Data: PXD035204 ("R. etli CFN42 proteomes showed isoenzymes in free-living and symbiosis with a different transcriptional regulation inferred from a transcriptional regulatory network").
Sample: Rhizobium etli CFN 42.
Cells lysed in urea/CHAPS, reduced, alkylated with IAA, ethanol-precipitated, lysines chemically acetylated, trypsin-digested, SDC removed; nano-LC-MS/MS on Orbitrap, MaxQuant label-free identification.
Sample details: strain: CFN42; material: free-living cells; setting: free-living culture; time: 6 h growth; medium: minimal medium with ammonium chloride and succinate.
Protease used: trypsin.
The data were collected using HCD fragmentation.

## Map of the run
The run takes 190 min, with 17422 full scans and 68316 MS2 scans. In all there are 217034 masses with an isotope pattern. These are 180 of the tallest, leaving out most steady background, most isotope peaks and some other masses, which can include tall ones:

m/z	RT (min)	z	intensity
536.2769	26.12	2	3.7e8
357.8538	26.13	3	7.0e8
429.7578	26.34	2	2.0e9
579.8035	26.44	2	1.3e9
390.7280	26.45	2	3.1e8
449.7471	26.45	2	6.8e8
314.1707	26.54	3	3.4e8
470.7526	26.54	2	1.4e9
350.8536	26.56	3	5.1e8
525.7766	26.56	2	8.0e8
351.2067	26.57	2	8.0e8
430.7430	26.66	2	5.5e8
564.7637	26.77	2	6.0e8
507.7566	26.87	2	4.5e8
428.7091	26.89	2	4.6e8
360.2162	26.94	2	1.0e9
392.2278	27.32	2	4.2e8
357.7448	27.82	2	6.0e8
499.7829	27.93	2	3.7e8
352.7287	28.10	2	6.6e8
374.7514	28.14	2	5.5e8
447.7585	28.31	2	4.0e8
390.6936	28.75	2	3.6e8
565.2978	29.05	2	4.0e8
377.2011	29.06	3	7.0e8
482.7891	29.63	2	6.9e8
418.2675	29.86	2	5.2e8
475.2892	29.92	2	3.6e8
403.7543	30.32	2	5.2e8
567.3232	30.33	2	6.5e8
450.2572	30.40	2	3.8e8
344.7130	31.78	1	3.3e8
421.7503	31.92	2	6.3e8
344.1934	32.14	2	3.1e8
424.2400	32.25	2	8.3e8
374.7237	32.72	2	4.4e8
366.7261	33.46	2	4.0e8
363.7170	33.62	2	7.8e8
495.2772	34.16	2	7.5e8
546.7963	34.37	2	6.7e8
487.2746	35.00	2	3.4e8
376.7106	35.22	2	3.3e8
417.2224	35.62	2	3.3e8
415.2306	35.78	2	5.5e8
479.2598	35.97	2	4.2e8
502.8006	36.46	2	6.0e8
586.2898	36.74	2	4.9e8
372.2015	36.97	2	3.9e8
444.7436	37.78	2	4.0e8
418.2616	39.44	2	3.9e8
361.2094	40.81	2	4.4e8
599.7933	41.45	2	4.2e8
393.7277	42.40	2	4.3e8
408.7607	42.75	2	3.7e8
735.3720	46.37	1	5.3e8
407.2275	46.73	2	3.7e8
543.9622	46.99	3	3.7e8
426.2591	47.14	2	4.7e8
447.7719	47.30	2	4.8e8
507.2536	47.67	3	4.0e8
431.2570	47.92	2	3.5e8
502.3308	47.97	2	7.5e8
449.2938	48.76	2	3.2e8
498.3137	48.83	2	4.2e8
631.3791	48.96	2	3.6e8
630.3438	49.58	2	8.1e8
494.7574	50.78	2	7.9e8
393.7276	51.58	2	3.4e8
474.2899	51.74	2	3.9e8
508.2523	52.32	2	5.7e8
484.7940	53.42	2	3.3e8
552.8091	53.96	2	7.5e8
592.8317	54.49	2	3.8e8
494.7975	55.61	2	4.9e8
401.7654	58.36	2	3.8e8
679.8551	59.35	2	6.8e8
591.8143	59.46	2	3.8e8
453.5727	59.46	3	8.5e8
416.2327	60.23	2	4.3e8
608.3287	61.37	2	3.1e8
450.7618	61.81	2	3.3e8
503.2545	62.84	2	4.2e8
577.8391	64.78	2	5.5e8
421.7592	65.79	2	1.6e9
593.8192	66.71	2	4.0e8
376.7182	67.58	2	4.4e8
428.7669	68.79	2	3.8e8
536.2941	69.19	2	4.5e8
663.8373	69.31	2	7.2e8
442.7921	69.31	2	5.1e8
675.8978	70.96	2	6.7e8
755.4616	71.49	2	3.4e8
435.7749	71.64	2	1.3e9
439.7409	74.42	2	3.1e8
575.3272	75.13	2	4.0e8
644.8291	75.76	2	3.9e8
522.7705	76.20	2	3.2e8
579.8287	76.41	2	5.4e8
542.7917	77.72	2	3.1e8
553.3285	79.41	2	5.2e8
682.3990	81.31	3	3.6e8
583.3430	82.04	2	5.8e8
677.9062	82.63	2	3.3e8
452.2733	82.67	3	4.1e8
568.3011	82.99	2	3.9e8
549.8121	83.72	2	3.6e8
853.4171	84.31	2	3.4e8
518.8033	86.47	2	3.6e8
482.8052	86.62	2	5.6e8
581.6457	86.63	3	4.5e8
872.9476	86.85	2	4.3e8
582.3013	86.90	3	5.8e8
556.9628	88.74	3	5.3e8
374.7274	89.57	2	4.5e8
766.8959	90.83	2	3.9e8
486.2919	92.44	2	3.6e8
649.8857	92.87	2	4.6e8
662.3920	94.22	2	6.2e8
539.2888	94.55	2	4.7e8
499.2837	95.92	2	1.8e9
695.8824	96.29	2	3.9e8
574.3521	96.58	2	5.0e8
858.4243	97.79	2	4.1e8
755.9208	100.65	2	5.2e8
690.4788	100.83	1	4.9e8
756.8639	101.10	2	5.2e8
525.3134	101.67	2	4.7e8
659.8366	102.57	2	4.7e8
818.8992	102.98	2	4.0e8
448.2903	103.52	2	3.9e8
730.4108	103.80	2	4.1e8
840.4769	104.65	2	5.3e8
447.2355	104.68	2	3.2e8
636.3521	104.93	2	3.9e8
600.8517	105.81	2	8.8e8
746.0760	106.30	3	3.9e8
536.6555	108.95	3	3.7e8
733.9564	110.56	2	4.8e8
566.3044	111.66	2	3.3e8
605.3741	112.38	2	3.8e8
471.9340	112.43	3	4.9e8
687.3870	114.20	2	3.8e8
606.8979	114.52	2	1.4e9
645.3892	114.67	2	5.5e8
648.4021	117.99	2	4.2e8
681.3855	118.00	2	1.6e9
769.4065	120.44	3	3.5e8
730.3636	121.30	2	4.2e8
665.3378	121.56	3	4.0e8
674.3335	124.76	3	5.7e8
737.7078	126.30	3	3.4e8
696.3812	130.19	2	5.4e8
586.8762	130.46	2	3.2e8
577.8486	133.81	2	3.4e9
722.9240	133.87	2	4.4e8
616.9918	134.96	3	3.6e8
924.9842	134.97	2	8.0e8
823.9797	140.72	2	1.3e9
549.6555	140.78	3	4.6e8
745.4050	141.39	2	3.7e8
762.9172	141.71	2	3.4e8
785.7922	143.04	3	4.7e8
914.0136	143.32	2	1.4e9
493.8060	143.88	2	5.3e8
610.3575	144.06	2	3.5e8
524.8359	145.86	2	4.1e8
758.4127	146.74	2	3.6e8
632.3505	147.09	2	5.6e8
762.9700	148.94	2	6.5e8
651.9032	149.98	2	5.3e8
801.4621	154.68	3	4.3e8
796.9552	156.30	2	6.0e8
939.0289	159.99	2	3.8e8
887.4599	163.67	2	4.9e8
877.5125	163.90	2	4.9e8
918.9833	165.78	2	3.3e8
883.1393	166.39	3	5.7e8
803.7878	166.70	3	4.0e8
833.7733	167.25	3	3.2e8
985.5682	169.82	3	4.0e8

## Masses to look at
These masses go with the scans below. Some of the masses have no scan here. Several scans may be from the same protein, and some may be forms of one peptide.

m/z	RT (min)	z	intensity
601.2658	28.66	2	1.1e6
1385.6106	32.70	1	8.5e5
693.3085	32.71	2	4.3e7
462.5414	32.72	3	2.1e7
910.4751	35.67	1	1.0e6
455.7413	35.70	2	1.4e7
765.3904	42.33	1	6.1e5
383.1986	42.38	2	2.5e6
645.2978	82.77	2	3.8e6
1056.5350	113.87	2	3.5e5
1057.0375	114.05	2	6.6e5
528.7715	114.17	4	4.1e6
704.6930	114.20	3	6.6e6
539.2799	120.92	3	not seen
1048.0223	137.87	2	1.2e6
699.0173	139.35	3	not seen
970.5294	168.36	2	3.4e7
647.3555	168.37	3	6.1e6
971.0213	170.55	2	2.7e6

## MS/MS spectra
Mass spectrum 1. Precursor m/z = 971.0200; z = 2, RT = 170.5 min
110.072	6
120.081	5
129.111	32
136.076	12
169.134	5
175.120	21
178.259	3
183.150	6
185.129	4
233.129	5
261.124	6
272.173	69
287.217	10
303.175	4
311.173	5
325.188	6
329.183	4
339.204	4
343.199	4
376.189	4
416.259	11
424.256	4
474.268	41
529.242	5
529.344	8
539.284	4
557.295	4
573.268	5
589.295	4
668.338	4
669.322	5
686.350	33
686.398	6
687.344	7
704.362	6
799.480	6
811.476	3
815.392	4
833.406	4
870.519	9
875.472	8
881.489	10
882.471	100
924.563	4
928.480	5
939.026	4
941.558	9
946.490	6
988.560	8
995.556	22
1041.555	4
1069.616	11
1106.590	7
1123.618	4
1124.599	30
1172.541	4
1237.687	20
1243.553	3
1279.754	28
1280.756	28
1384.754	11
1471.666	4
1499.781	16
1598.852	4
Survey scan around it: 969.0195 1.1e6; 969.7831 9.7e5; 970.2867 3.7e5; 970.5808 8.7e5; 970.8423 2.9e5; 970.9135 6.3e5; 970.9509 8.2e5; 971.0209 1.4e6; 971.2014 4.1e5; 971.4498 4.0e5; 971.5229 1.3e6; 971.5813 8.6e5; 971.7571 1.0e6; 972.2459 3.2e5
Labelled peaks:
* 120.081 = immonium F
* 175.120 = y1
* 185.129 = b2
* 325.188 = b4-18
* 329.183 = internal-AGTV
* 343.199 = b4
* 376.189 = internal-DFI
* 424.256 = b5-18
* 474.268 = y4
* 539.284 = b6-18
* 557.295 = b6
* 589.295 = y5
* 668.338 = y6-18
* 669.322 = y6-17
* 686.350 = y6
* 704.362 = b7
* 882.471 = y8
* 928.480 = b9-18
* 946.490 = b9
* 995.556 = y9
* 1106.590 = y10-18
* 1124.599 = y10
* 1237.687 = y11
* 1384.754 = y12
* 1499.781 = y13
* 1598.852 = y14
Rank 1: IAGTVDFIEIPVPN(+0.98)AVER
Conf.: 98%
From: Probable 3-oxoacyl-(Acyl-carrier-protein) synthase II protein (RHE_CH02475, Q2K7D4)

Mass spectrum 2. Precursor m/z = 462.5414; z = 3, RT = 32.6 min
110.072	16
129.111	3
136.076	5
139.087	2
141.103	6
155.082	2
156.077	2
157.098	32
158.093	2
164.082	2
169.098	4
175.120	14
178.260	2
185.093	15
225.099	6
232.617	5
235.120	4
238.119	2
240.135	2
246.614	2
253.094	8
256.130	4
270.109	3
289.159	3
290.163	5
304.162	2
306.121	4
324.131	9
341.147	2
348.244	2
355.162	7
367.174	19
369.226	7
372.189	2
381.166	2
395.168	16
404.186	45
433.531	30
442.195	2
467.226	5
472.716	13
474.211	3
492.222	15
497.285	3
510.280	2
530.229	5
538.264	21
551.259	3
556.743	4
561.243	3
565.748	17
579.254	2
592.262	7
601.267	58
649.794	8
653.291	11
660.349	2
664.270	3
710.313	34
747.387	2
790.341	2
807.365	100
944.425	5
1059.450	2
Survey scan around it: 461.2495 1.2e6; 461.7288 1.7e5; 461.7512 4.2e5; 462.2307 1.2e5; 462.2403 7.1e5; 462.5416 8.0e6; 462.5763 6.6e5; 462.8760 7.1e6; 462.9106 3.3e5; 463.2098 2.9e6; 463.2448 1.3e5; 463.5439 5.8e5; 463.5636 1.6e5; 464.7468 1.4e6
Labelled peaks:
* 110.072 = immonium H
* 136.076 = immonium Y
* 141.103 = internal-PA-28
* 155.082 = internal-PG
* 157.098 = a2
* 158.093 = y1-17
* 169.098 = internal-PA
* 175.120 = y1
* 185.093 = b2
* 225.099 = internal-DH-28
* 235.120 = internal-HP
* 238.119 = b3-18
* 240.135 = internal-PAA
* 253.094 = internal-DH
* 256.130 = b3
* 270.109 = internal-PGD
* 304.162 = y2
* 324.131 = internal-ADH
* 341.147 = internal-PGDA
* 355.162 = internal-PAAD
* 395.168 = internal-AADH
* 404.186 = y7^2
* 433.531 = y12^3
* 442.195 = b5
* 467.226 = y3
* 472.716 = y8^2
* 492.222 = internal-PAADH
* 530.229 = y9^2
* 538.264 = y4
* 551.259 = a6
* 556.743 = y10-18^2
* 561.243 = b6-18
* 565.748 = y10^2
* 579.254 = b6
* 592.262 = y11-18^2
* 601.267 = y11^2
* 649.794 = y12^2
* 653.291 = y5
* 710.313 = y6
* 790.341 = y7-17
* 807.365 = y7
* 944.425 = y8
* 1059.450 = y9
Rank 1: SPAADHPGDAYER
Conf.: 99%
From: Probable 3-oxoacyl-(Acyl-carrier-protein) synthase II protein (RHE_CH02475, Q2K7D4)

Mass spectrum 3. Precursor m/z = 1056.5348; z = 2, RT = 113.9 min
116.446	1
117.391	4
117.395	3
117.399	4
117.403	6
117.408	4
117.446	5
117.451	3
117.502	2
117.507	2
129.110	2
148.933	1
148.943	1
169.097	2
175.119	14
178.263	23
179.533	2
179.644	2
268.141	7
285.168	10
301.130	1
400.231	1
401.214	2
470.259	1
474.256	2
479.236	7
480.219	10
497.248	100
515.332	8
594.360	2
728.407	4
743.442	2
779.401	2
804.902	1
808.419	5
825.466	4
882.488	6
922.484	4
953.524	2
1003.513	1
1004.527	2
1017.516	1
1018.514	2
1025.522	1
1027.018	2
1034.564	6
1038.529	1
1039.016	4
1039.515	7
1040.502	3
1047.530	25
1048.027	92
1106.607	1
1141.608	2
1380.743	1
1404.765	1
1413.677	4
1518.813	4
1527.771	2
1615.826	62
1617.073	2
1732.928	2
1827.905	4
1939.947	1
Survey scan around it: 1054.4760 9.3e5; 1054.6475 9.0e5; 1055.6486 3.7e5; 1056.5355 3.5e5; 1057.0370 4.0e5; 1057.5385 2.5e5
Labelled peaks:
* 169.097 = internal-PA
* 175.119 = y1
* 268.141 = b2-17
* 285.168 = b2
* 479.236 = b4-18
* 480.219 = b4-17
* 497.248 = b4
* 779.401 = y7
* 804.902 = b15^2
* 808.419 = y15^2
* 1034.564 = y10
* 1047.530 = precursor-18^2
* 1048.027 = precursor-17^2
* 1615.826 = y15
* 1827.905 = y17
Rank 1: QRPDPAFHEAALFGAISER
Conf.: 90%
From: Probable 3-oxoacyl-(Acyl-carrier-protein) synthase II protein (RHE_CH02475, Q2K7D4)

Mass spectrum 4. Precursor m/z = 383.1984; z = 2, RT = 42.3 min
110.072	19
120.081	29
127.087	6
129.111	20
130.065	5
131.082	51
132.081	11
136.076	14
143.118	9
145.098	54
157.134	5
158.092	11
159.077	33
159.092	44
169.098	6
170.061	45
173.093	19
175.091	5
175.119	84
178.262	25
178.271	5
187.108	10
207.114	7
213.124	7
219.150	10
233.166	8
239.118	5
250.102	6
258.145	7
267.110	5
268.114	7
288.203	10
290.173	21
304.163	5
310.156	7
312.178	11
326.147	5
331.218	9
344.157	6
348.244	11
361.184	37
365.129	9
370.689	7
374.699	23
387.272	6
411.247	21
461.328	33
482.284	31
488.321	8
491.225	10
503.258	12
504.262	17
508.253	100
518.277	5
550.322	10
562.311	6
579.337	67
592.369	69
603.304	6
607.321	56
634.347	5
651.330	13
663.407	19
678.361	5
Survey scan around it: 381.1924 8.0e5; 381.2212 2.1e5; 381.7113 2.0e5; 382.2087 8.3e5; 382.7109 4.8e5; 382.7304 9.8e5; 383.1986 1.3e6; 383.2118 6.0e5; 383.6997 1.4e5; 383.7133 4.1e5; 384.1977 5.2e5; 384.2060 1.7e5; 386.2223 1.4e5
Labelled peaks:
* 120.081 = immonium F
* 131.082 = a2
* 158.092 = y1-17
* 159.077 = b2
* 175.119 = y1
* 258.145 = b3
* 304.163 = y2
* 344.157 = y3-17
* 361.184 = y3
* 491.225 = y4-17
* 508.253 = y4
* 607.321 = y5
* 678.361 = y6
Rank 1: SAVFGER
Conf.: 99%
From: Probable 3-oxoacyl-(Acyl-carrier-protein) synthase II protein (RHE_CH02475, Q2K7D4)

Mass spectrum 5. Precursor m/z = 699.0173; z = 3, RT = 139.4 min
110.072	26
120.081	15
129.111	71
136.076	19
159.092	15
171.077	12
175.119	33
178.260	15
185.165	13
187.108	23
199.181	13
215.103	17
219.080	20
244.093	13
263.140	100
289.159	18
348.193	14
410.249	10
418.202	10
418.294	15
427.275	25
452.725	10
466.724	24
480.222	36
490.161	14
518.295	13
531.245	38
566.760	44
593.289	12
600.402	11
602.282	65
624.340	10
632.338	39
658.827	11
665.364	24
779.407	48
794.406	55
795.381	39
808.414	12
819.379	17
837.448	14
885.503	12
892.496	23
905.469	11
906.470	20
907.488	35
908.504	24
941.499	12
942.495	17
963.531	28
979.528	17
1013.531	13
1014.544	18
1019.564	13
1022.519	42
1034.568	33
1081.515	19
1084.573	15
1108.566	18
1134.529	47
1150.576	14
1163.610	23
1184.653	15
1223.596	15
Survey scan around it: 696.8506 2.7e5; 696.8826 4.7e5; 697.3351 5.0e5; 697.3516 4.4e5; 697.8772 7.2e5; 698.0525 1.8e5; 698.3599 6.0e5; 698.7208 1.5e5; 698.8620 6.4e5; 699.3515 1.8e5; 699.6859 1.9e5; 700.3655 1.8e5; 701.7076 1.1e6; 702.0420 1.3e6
Compared with scan 3, the neutral mass is about 17.02 Da lighter. Shared peaks include scan 3's y1, y7, y10 and y15^2. Shifted by that mass: that scan's b4 to 480.222.
Labelled peaks:
* 110.072 = immonium H
* 120.081 = immonium F
* 175.119 = y1
* 466.724 = b8^2
* 480.222 = b4
* 531.245 = b9^2
* 566.760 = b10^2
* 602.282 = b11^2
* 632.338 = y6
* 658.827 = b12^2
* 779.407 = y7
* 795.381 = b7
* 808.414 = y15^2
* 892.496 = y8
* 963.531 = y9
* 1034.568 = y10
* 1163.610 = y11
Rank 1: (-17.03)-QRPDPAFHEAALFGAISER
Conf.: 99%
From: Probable 3-oxoacyl-(Acyl-carrier-protein) synthase II protein (RHE_CH02475, Q2K7D4)

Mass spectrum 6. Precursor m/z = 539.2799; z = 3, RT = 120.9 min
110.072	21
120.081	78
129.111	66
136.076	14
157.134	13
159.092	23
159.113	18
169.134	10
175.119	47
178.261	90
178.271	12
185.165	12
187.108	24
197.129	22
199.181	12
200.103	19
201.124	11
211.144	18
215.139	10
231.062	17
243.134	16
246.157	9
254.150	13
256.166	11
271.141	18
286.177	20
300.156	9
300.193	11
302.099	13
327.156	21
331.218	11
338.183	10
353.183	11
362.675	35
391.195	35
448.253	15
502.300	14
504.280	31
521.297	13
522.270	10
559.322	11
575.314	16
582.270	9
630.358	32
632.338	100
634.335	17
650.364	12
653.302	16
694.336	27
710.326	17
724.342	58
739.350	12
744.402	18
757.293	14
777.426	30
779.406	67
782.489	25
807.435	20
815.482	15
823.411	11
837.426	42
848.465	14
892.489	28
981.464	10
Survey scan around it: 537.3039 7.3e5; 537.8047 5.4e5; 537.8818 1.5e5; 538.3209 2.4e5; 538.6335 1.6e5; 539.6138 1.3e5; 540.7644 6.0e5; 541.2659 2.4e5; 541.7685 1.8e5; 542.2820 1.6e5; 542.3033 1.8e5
Against scan 5, the neutral mass is about 479.21 Da lighter. Shared peaks include scan 5's y1, y6, y7 and y8. Moved by the same mass, divided by the ion's charge: scan 5's b10^2 to 327.156 (b6^2 here), b11^2 to 362.675 (b7^2 here).
Labelled peaks:
* 110.072 = immonium H
* 120.081 = immonium F
* 175.119 = y1
* 201.124 = internal-IS
* 256.166 = internal-AAL
* 327.156 = b6^2
* 362.675 = b7^2
* 391.195 = y3
* 504.280 = y4
* 575.314 = y5
* 582.270 = b5
* 632.338 = y6
* 653.302 = b6
* 724.342 = b7
* 779.406 = y7
* 837.426 = b8
* 892.489 = y8
Rank 1: PAFHEAALFGAISER
Conf.: 99%
From: Probable 3-oxoacyl-(Acyl-carrier-protein) synthase II protein (RHE_CH02475, Q2K7D4)

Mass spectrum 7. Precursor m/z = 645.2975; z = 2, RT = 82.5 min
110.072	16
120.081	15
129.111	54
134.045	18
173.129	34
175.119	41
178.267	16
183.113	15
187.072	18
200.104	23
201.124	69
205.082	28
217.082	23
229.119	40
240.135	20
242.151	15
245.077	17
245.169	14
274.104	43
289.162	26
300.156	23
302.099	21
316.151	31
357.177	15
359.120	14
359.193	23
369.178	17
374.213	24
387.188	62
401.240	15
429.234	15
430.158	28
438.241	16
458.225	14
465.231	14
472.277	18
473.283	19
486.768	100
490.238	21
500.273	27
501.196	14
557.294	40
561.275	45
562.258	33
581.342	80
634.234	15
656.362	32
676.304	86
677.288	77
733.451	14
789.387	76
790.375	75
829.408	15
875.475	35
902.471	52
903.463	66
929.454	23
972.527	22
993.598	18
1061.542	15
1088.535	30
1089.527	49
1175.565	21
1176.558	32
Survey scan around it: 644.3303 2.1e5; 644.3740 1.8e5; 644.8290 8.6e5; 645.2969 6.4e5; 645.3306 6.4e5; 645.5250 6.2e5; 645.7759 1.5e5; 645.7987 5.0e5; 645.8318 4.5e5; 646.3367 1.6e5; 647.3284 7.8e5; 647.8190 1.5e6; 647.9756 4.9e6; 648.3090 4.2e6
Labelled peaks:
* 134.045 = y1
* 173.129 = a2
* 183.113 = b2-18
* 187.072 = y2-18
* 201.124 = b2
* 205.082 = y2
* 302.099 = y3-18
* 316.151 = b3
* 401.240 = a4
* 429.234 = b4
* 557.294 = b5
* 634.234 = y6
* 656.362 = b6
Rank 1: VTDIQVAQDDAD
Conf.: 99%
From: Hypothetical conserved protein (RHE_CH03908, Q2K3D2)
Probably co-isolated: LSGELLDASNNR (2+, m/z 644.83): y1 175.119, y2 289.162, b4 387.188, y4 490.238, b5 500.273, y5 561.275, y6 676.304, y7 789.387, y8 902.471, y10 1088.535, y11 1175.565

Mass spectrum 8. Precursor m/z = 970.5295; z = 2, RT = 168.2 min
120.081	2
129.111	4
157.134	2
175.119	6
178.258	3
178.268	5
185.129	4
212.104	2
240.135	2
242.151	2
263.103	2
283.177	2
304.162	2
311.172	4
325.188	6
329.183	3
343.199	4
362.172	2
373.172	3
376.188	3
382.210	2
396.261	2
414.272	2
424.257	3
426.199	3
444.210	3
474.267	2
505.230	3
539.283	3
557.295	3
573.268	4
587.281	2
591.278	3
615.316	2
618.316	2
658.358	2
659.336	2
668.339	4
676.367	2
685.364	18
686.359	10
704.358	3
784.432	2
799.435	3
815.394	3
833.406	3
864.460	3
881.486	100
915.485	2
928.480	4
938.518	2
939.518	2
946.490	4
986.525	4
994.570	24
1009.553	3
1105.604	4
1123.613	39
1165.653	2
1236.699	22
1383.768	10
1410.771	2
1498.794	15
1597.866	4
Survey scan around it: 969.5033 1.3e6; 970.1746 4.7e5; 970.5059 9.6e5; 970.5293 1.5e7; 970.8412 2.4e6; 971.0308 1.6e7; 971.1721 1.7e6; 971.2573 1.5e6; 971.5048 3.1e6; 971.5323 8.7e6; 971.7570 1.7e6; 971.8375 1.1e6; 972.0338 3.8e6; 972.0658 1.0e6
Compared with scan 1, the neutral mass is about 0.98 Da lighter. Recurring here: that scan's b2, b4, b6, b7, b9, y1 and y4. Shifted by that mass: scan 1's y6 to 685.364, y8 to 881.486, y9 to 994.570, y10 to 1123.613, y11 to 1236.699.
Labelled peaks:
* 120.081 = immonium F
* 157.134 = a2
* 175.119 = y1
* 185.129 = b2
* 212.104 = internal-PN
* 242.151 = b3
* 263.103 = internal-DF
* 304.162 = y2
* 311.172 = internal-VPN
* 325.188 = b4-18
* 329.183 = internal-AGTV
* 343.199 = b4
* 362.172 = internal-VDF
* 373.172 = internal-GTVD
* 376.188 = internal-DFI
* 382.210 = internal-VPNA
* 424.257 = b5-18
* 474.267 = y4
* 505.230 = internal-DFIE
* 539.283 = b6-18
* 557.295 = b6
* 668.339 = y6-17
* 676.367 = a7
* 685.364 = y6
* 686.359 = b7-18
* 704.358 = b7
* 784.432 = y7
* 799.435 = y14^2
* 864.460 = y8-17
* 881.486 = y8
* 928.480 = b9-18
* 946.490 = b9
* 994.570 = y9
* 1105.604 = y10-18
* 1123.613 = y10
* 1236.699 = y11
* 1383.768 = y12
* 1498.794 = y13
* 1597.866 = y14
Rank 1: IAGTVDFIEIPVPNAVER
Conf.: 99%
From: Probable 3-oxoacyl-(Acyl-carrier-protein) synthase II protein (RHE_CH02475, Q2K7D4)

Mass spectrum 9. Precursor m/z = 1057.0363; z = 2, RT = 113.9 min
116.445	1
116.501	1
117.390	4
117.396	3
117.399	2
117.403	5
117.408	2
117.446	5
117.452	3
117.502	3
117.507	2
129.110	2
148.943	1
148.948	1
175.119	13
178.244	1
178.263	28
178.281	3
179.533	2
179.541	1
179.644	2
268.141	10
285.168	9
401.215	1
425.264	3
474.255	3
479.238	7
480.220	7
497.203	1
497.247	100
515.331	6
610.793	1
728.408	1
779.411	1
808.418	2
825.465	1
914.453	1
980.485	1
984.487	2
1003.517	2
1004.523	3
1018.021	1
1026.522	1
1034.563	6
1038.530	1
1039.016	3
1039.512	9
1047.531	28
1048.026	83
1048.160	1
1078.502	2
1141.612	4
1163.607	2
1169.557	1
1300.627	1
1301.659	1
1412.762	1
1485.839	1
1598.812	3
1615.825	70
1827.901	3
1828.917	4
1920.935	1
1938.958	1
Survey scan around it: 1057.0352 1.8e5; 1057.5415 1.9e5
Labelled peaks:
* 175.119 = y1
* 268.141 = b2-17
* 285.168 = b2
* 479.238 = b4-18
* 480.220 = b4-17
* 497.247 = b4
* 610.793 = b11^2
* 779.411 = y7
* 808.418 = y15^2
* 914.453 = y17^2
* 1034.563 = y10
* 1047.531 = precursor-18^2
* 1048.026 = precursor-17^2
* 1078.502 = b9
* 1163.607 = y11
* 1598.812 = y15-17
* 1615.825 = y15
* 1827.901 = y17
* 1828.917 = y17 isotope
* 1920.935 = b18-17
Rank 1: QRPDPAFHEAALFGAISER at M+1
Conf.: 90%
From: Probable 3-oxoacyl-(Acyl-carrier-protein) synthase II protein (RHE_CH02475, Q2K7D4)

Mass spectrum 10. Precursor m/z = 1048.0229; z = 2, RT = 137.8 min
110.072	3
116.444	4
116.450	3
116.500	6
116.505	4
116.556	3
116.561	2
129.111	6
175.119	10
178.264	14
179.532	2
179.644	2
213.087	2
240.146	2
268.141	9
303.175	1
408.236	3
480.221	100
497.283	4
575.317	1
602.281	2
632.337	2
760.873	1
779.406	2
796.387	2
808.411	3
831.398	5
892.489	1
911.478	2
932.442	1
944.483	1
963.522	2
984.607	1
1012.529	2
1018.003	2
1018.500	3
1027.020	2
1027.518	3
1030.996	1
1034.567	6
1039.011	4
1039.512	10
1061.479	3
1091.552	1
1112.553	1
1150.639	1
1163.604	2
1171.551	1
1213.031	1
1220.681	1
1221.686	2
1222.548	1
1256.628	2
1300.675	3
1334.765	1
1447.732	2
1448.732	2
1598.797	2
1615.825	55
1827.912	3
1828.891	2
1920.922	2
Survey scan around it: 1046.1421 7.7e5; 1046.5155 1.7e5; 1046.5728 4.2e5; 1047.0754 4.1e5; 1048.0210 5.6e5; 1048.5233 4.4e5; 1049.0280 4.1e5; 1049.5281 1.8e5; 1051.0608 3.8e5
Same neutral mass as scan 5, at another charge, but 2 min earlier. Recurring here: scan 5's y1, y6, y7, y8, y9, y10, y11 and y15^2.
Labelled peaks:
* 110.072 = immonium H
* 175.119 = y1
* 213.087 = internal-PD
* 240.146 = a2
* 268.141 = b2
* 480.221 = b4
* 575.317 = y5
* 602.281 = b11^2
* 632.337 = y6
* 760.873 = b14^2
* 779.406 = y7
* 796.387 = b15^2
* 808.411 = y15^2
* 892.489 = y8
* 932.442 = b8
* 963.522 = y9
* 1034.567 = y10
* 1039.011 = precursor-18^2
* 1039.512 = precursor-17^2
* 1061.479 = b9
* 1163.604 = y11
* 1300.675 = y12
* 1447.732 = y13
* 1448.732 = y13 isotope
* 1598.797 = y15-17
* 1615.825 = y15
* 1827.912 = y17
* 1920.922 = b18
Rank 1: (-17.03)-QRPDPAFHEAALFGAISER
Conf.: 99%
From: Probable 3-oxoacyl-(Acyl-carrier-protein) synthase II protein (RHE_CH02475, Q2K7D4)

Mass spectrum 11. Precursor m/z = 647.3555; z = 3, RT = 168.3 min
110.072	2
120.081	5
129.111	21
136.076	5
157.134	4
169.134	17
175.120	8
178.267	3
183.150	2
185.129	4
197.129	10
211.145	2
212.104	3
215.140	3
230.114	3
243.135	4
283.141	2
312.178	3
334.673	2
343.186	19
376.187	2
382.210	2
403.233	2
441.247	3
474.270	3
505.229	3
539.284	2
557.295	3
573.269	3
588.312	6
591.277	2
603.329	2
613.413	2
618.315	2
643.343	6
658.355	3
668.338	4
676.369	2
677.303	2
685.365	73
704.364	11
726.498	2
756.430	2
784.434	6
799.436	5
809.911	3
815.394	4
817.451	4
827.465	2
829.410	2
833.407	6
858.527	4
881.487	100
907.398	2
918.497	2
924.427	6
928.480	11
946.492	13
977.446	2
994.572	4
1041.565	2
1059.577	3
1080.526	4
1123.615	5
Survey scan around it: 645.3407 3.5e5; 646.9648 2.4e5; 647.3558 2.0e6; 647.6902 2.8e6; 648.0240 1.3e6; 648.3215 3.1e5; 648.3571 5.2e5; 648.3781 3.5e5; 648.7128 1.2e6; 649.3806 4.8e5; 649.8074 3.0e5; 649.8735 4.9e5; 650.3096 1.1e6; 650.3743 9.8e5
Same neutral mass as scan 8, at another charge and at about the same time. Shared peaks include that scan's y1, y4, y6, y7, y8, y9, y10 and y14^2.
Labelled peaks:
* 120.081 = immonium F
* 157.134 = a2
* 169.134 = internal-PV-28
* 175.120 = y1
* 183.150 = internal-IP-28
* 185.129 = b2
* 197.129 = internal-PV
* 211.145 = internal-IP
* 212.104 = internal-PN
* 215.140 = internal-IE-28
* 230.114 = internal-AGT
* 243.135 = internal-IE
* 283.141 = internal-PNA
* 334.673 = y6-17^2
* 343.186 = y6^2
* 376.187 = internal-DFI
* 382.210 = internal-VPNA
* 403.233 = y3
* 441.247 = y8^2
* 474.270 = y4
* 505.229 = internal-DFIE
* 539.284 = b6-18
* 557.295 = b6
* 588.312 = y5
* 668.338 = y6-17
* 676.369 = a7
* 685.365 = y6
* 704.364 = b7
* 784.434 = y7
* 799.436 = y14^2
* 817.451 = b8
* 881.487 = y8
* 918.497 = a9
* 928.480 = b9-18
* 946.492 = b9
* 994.572 = y9
* 1041.565 = b10-18
* 1059.577 = b10
* 1123.615 = y10
Rank 1: IAGTVDFIEIPVPNAVER
Conf.: 99%
From: Probable 3-oxoacyl-(Acyl-carrier-protein) synthase II protein (RHE_CH02475, Q2K7D4)

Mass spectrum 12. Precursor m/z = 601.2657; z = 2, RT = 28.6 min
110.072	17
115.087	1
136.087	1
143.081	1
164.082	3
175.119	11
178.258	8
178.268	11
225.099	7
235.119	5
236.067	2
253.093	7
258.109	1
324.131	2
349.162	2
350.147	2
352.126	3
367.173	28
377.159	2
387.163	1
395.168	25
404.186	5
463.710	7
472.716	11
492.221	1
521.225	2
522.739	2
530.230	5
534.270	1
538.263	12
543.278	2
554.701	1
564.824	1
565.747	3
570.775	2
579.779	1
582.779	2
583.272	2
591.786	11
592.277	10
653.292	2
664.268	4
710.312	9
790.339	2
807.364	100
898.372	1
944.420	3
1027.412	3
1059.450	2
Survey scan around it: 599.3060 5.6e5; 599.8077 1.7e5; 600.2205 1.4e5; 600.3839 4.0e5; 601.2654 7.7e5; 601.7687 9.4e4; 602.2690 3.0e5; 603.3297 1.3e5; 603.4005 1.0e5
Relative to scan 2, this peptide measures about 184.09 Da lighter. The peaks in common include scan 2's y6, y7, y7^2, y8, y8^2, y9, y9^2 and y10^2. Shifted by that mass: scan 2's b5 to 258.109 (b3 here), b6 to 395.168 (b4 here).
Labelled peaks:
* 110.072 = immonium H
* 115.087 = a2
* 143.081 = b2
* 175.119 = y1
* 225.099 = internal-DH-28
* 235.119 = internal-HP
* 253.093 = internal-DH
* 258.109 = b3
* 324.131 = internal-ADH
* 350.147 = internal-DHP
* 367.173 = a4
* 377.159 = b4-18
* 395.168 = b4
* 404.186 = y7^2
* 463.710 = y8-18^2
* 472.716 = y8^2
* 492.221 = b5
* 530.230 = y9^2
* 538.263 = y4
* 565.747 = y10^2
* 653.292 = y5
* 664.268 = b7
* 710.312 = y6
* 790.339 = y7-17
* 807.364 = y7
* 898.372 = b9
* 944.420 = y8
* 1027.412 = b10
* 1059.450 = y9
Rank 1: AADHPGDAYER
Conf.: 99%
From: Probable 3-oxoacyl-(Acyl-carrier-protein) synthase II protein (RHE_CH02475, Q2K7D4)

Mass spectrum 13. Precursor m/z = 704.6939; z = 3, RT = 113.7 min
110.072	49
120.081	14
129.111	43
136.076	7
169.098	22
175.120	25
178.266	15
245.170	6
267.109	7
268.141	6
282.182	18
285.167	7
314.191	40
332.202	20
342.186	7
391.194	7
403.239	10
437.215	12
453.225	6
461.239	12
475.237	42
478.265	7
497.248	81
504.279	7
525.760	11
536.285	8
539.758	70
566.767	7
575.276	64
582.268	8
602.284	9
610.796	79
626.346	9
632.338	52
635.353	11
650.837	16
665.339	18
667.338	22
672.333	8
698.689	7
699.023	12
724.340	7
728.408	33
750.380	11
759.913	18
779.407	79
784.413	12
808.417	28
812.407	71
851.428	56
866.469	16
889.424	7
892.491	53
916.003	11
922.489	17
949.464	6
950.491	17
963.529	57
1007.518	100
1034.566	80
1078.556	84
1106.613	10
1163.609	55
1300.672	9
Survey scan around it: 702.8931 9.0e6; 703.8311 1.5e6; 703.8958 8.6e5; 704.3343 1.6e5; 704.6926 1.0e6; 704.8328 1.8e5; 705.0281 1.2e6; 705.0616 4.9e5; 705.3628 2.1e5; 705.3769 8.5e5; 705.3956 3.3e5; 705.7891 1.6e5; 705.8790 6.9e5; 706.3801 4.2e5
Same neutral mass as scan 3, at another charge and at about the same time. Recurring here: that scan's b2, b4, y1, y7, y10 and y15^2.
Labelled peaks:
* 110.072 = immonium H
* 120.081 = immonium F
* 169.098 = internal-PA
* 175.120 = y1
* 267.109 = internal-HE
* 268.141 = b2-17
* 285.167 = b2
* 391.194 = y3
* 453.225 = internal-PAFH
* 475.237 = b8^2
* 497.248 = b4
* 504.279 = y4
* 539.758 = b9^2
* 566.767 = b10-17^2
* 575.276 = b10^2
* 582.268 = internal-PAFHE
* 602.284 = b11-17^2
* 610.796 = b11^2
* 632.338 = y6
* 650.837 = y12^2
* 665.339 = b6
* 667.338 = b12^2
* 698.689 = precursor-18^3
* 699.023 = precursor-17^3
* 779.407 = y7
* 784.413 = a7
* 808.417 = y15^2
* 812.407 = b7
* 892.491 = y8
* 949.464 = b8
* 963.529 = y9
* 1034.566 = y10
* 1163.609 = y11
* 1300.672 = y12
Rank 1: QRPDPAFHEAALFGAISER
Conf.: 98%
From: Probable 3-oxoacyl-(Acyl-carrier-protein) synthase II protein (RHE_CH02475, Q2K7D4)

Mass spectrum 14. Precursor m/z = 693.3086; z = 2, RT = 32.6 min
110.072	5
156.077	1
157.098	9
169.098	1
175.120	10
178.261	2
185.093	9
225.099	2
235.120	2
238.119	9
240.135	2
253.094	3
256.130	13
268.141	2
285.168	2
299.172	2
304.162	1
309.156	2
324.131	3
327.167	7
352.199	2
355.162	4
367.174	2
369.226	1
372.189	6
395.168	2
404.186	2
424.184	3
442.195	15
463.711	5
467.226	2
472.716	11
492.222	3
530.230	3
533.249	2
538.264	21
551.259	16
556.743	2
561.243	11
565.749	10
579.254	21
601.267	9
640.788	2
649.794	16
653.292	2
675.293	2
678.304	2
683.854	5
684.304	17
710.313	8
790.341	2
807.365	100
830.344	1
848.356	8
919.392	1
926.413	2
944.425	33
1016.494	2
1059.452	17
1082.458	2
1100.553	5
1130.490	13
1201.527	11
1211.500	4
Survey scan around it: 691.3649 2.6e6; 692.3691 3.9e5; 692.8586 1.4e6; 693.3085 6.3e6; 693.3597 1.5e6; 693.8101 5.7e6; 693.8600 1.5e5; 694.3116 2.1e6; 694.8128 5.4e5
The same neutral mass as scan 2, in a different charge state and at about the same time. Recurring here: that scan's y7^2, y8, y8^2, y9, y9^2, y10^2, y11^2 and y12^2.
Labelled peaks:
* 110.072 = immonium H
* 157.098 = a2
* 169.098 = internal-PA
* 175.120 = y1
* 185.093 = b2
* 225.099 = internal-DH-28
* 235.120 = internal-HP
* 238.119 = b3-18
* 240.135 = internal-PAA
* 253.094 = internal-DH
* 256.130 = b3
* 299.172 = a4
* 304.162 = y2
* 309.156 = b4-18
* 324.131 = internal-ADH
* 327.167 = b4
* 355.162 = internal-PAAD
* 395.168 = internal-AADH
* 404.186 = y7^2
* 424.184 = b5-18
* 442.195 = b5
* 463.711 = y8-18^2
* 467.226 = y3
* 472.716 = y8^2
* 492.222 = internal-PAADH
* 530.230 = y9^2
* 538.264 = y4
* 551.259 = a6
* 556.743 = y10-18^2
* 561.243 = b6-18
* 565.749 = y10^2
* 579.254 = b6
* 601.267 = y11^2
* 640.788 = y12-18^2
* 649.794 = y12^2
* 653.292 = y5
* 684.304 = precursor-18^2
* 710.313 = y6
* 790.341 = y7-17
* 807.365 = y7
* 830.344 = b9-18
* 848.356 = b9
* 919.392 = b10
* 926.413 = y8-18
* 944.425 = y8
* 1059.452 = y9
* 1082.458 = b11
* 1130.490 = y10
* 1201.527 = y11
* 1211.500 = b12
Rank 1: SPAADHPGDAYER
Conf.: 99%
From: Probable 3-oxoacyl-(Acyl-carrier-protein) synthase II protein (RHE_CH02475, Q2K7D4)

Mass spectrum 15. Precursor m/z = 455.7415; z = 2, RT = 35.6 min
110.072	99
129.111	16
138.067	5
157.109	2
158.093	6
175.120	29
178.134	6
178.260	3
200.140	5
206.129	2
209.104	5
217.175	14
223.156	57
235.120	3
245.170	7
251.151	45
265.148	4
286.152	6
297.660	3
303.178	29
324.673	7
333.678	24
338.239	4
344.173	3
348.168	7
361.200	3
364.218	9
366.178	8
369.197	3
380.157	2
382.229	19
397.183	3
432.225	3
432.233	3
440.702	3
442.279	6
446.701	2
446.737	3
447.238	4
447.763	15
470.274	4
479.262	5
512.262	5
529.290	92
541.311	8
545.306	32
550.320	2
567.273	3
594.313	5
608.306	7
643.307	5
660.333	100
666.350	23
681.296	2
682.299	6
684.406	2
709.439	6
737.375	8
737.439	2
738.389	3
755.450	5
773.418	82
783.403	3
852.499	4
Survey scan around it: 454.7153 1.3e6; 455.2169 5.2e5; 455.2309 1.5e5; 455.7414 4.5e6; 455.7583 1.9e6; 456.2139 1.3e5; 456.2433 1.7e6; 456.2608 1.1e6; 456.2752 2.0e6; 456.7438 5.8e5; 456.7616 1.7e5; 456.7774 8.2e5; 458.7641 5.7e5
Labelled peaks:
* 110.072 = immonium H
* 157.109 = y1-18
* 158.093 = y1-17
* 175.120 = y1
* 223.156 = a2
* 251.151 = b2
* 286.152 = y2-17
* 303.178 = y2
* 348.168 = b3-18
* 366.178 = b3
* 432.225 = y3
* 446.737 = precursor-18^2
* 447.238 = precursor-18^2 isotope
* 479.262 = b4
* 545.306 = y4
* 608.306 = b5
* 643.307 = y5-17
* 660.333 = y5
* 773.418 = y6
Rank 1: HLDIEQR
Conf.: 99%
From: Hypothetical conserved protein (RHE_CH03908, Q2K3D2)
Probably co-isolated: RAIEAPVR (2+, m/z 456.28): y4 442.279, b4 470.274, b5 541.311, y6 684.406

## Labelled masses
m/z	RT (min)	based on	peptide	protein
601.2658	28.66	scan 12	AADHPGDAYER	Probable 3-oxoacyl-(Acyl-carrier-protein) synthase II protein (Q2K7D4)
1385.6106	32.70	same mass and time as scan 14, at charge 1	SPAADHPGDAYER	Probable 3-oxoacyl-(Acyl-carrier-protein) synthase II protein (Q2K7D4)
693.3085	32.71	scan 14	SPAADHPGDAYER	Probable 3-oxoacyl-(Acyl-carrier-protein) synthase II protein (Q2K7D4)
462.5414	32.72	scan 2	SPAADHPGDAYER	Probable 3-oxoacyl-(Acyl-carrier-protein) synthase II protein (Q2K7D4)
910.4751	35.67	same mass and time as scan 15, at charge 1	HLDIEQR	Hypothetical conserved protein (Q2K3D2)
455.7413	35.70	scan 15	HLDIEQR	Hypothetical conserved protein (Q2K3D2)
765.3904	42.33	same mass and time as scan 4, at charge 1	SAVFGER	Probable 3-oxoacyl-(Acyl-carrier-protein) synthase II protein (Q2K7D4)
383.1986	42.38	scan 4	SAVFGER	Probable 3-oxoacyl-(Acyl-carrier-protein) synthase II protein (Q2K7D4)
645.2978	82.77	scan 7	VTDIQVAQDDAD	Hypothetical conserved protein (Q2K3D2)
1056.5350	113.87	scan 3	QRPDPAFHEAALFGAISER	Probable 3-oxoacyl-(Acyl-carrier-protein) synthase II protein (Q2K7D4)
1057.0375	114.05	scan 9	QRPDPAFHEAALFGAISER at M+1	Probable 3-oxoacyl-(Acyl-carrier-protein) synthase II protein (Q2K7D4)
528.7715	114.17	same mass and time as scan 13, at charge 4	QRPDPAFHEAALFGAISER	Probable 3-oxoacyl-(Acyl-carrier-protein) synthase II protein (Q2K7D4)
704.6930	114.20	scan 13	QRPDPAFHEAALFGAISER	Probable 3-oxoacyl-(Acyl-carrier-protein) synthase II protein (Q2K7D4)
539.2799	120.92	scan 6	PAFHEAALFGAISER	Probable 3-oxoacyl-(Acyl-carrier-protein) synthase II protein (Q2K7D4)
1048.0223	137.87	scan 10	(-17.03)-QRPDPAFHEAALFGAISER	Probable 3-oxoacyl-(Acyl-carrier-protein) synthase II protein (Q2K7D4)
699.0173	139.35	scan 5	(-17.03)-QRPDPAFHEAALFGAISER	Probable 3-oxoacyl-(Acyl-carrier-protein) synthase II protein (Q2K7D4)
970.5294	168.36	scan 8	IAGTVDFIEIPVPNAVER	Probable 3-oxoacyl-(Acyl-carrier-protein) synthase II protein (Q2K7D4)
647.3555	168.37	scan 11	IAGTVDFIEIPVPNAVER	Probable 3-oxoacyl-(Acyl-carrier-protein) synthase II protein (Q2K7D4)
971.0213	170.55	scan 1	IAGTVDFIEIPVPN(+0.98)AVER	Probable 3-oxoacyl-(Acyl-carrier-protein) synthase II protein (Q2K7D4)

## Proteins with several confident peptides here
- Scans 1, 2, 3, 4, 5, 6, 8, 9, 10, 11, 12, 13 and 14: 6 peptides of Probable 3-oxoacyl-(Acyl-carrier-protein) synthase II protein (RHE_CH02475, Q2K7D4). These scans cover residues 59-76, 123-135, 142-160 and 334-340 of its 428 residues.
- Scans 7 and 15: 2 peptides of Hypothetical conserved protein (RHE_CH03908, Q2K3D2). These scans cover residues 94-100 and 150-161 of its 161 residues.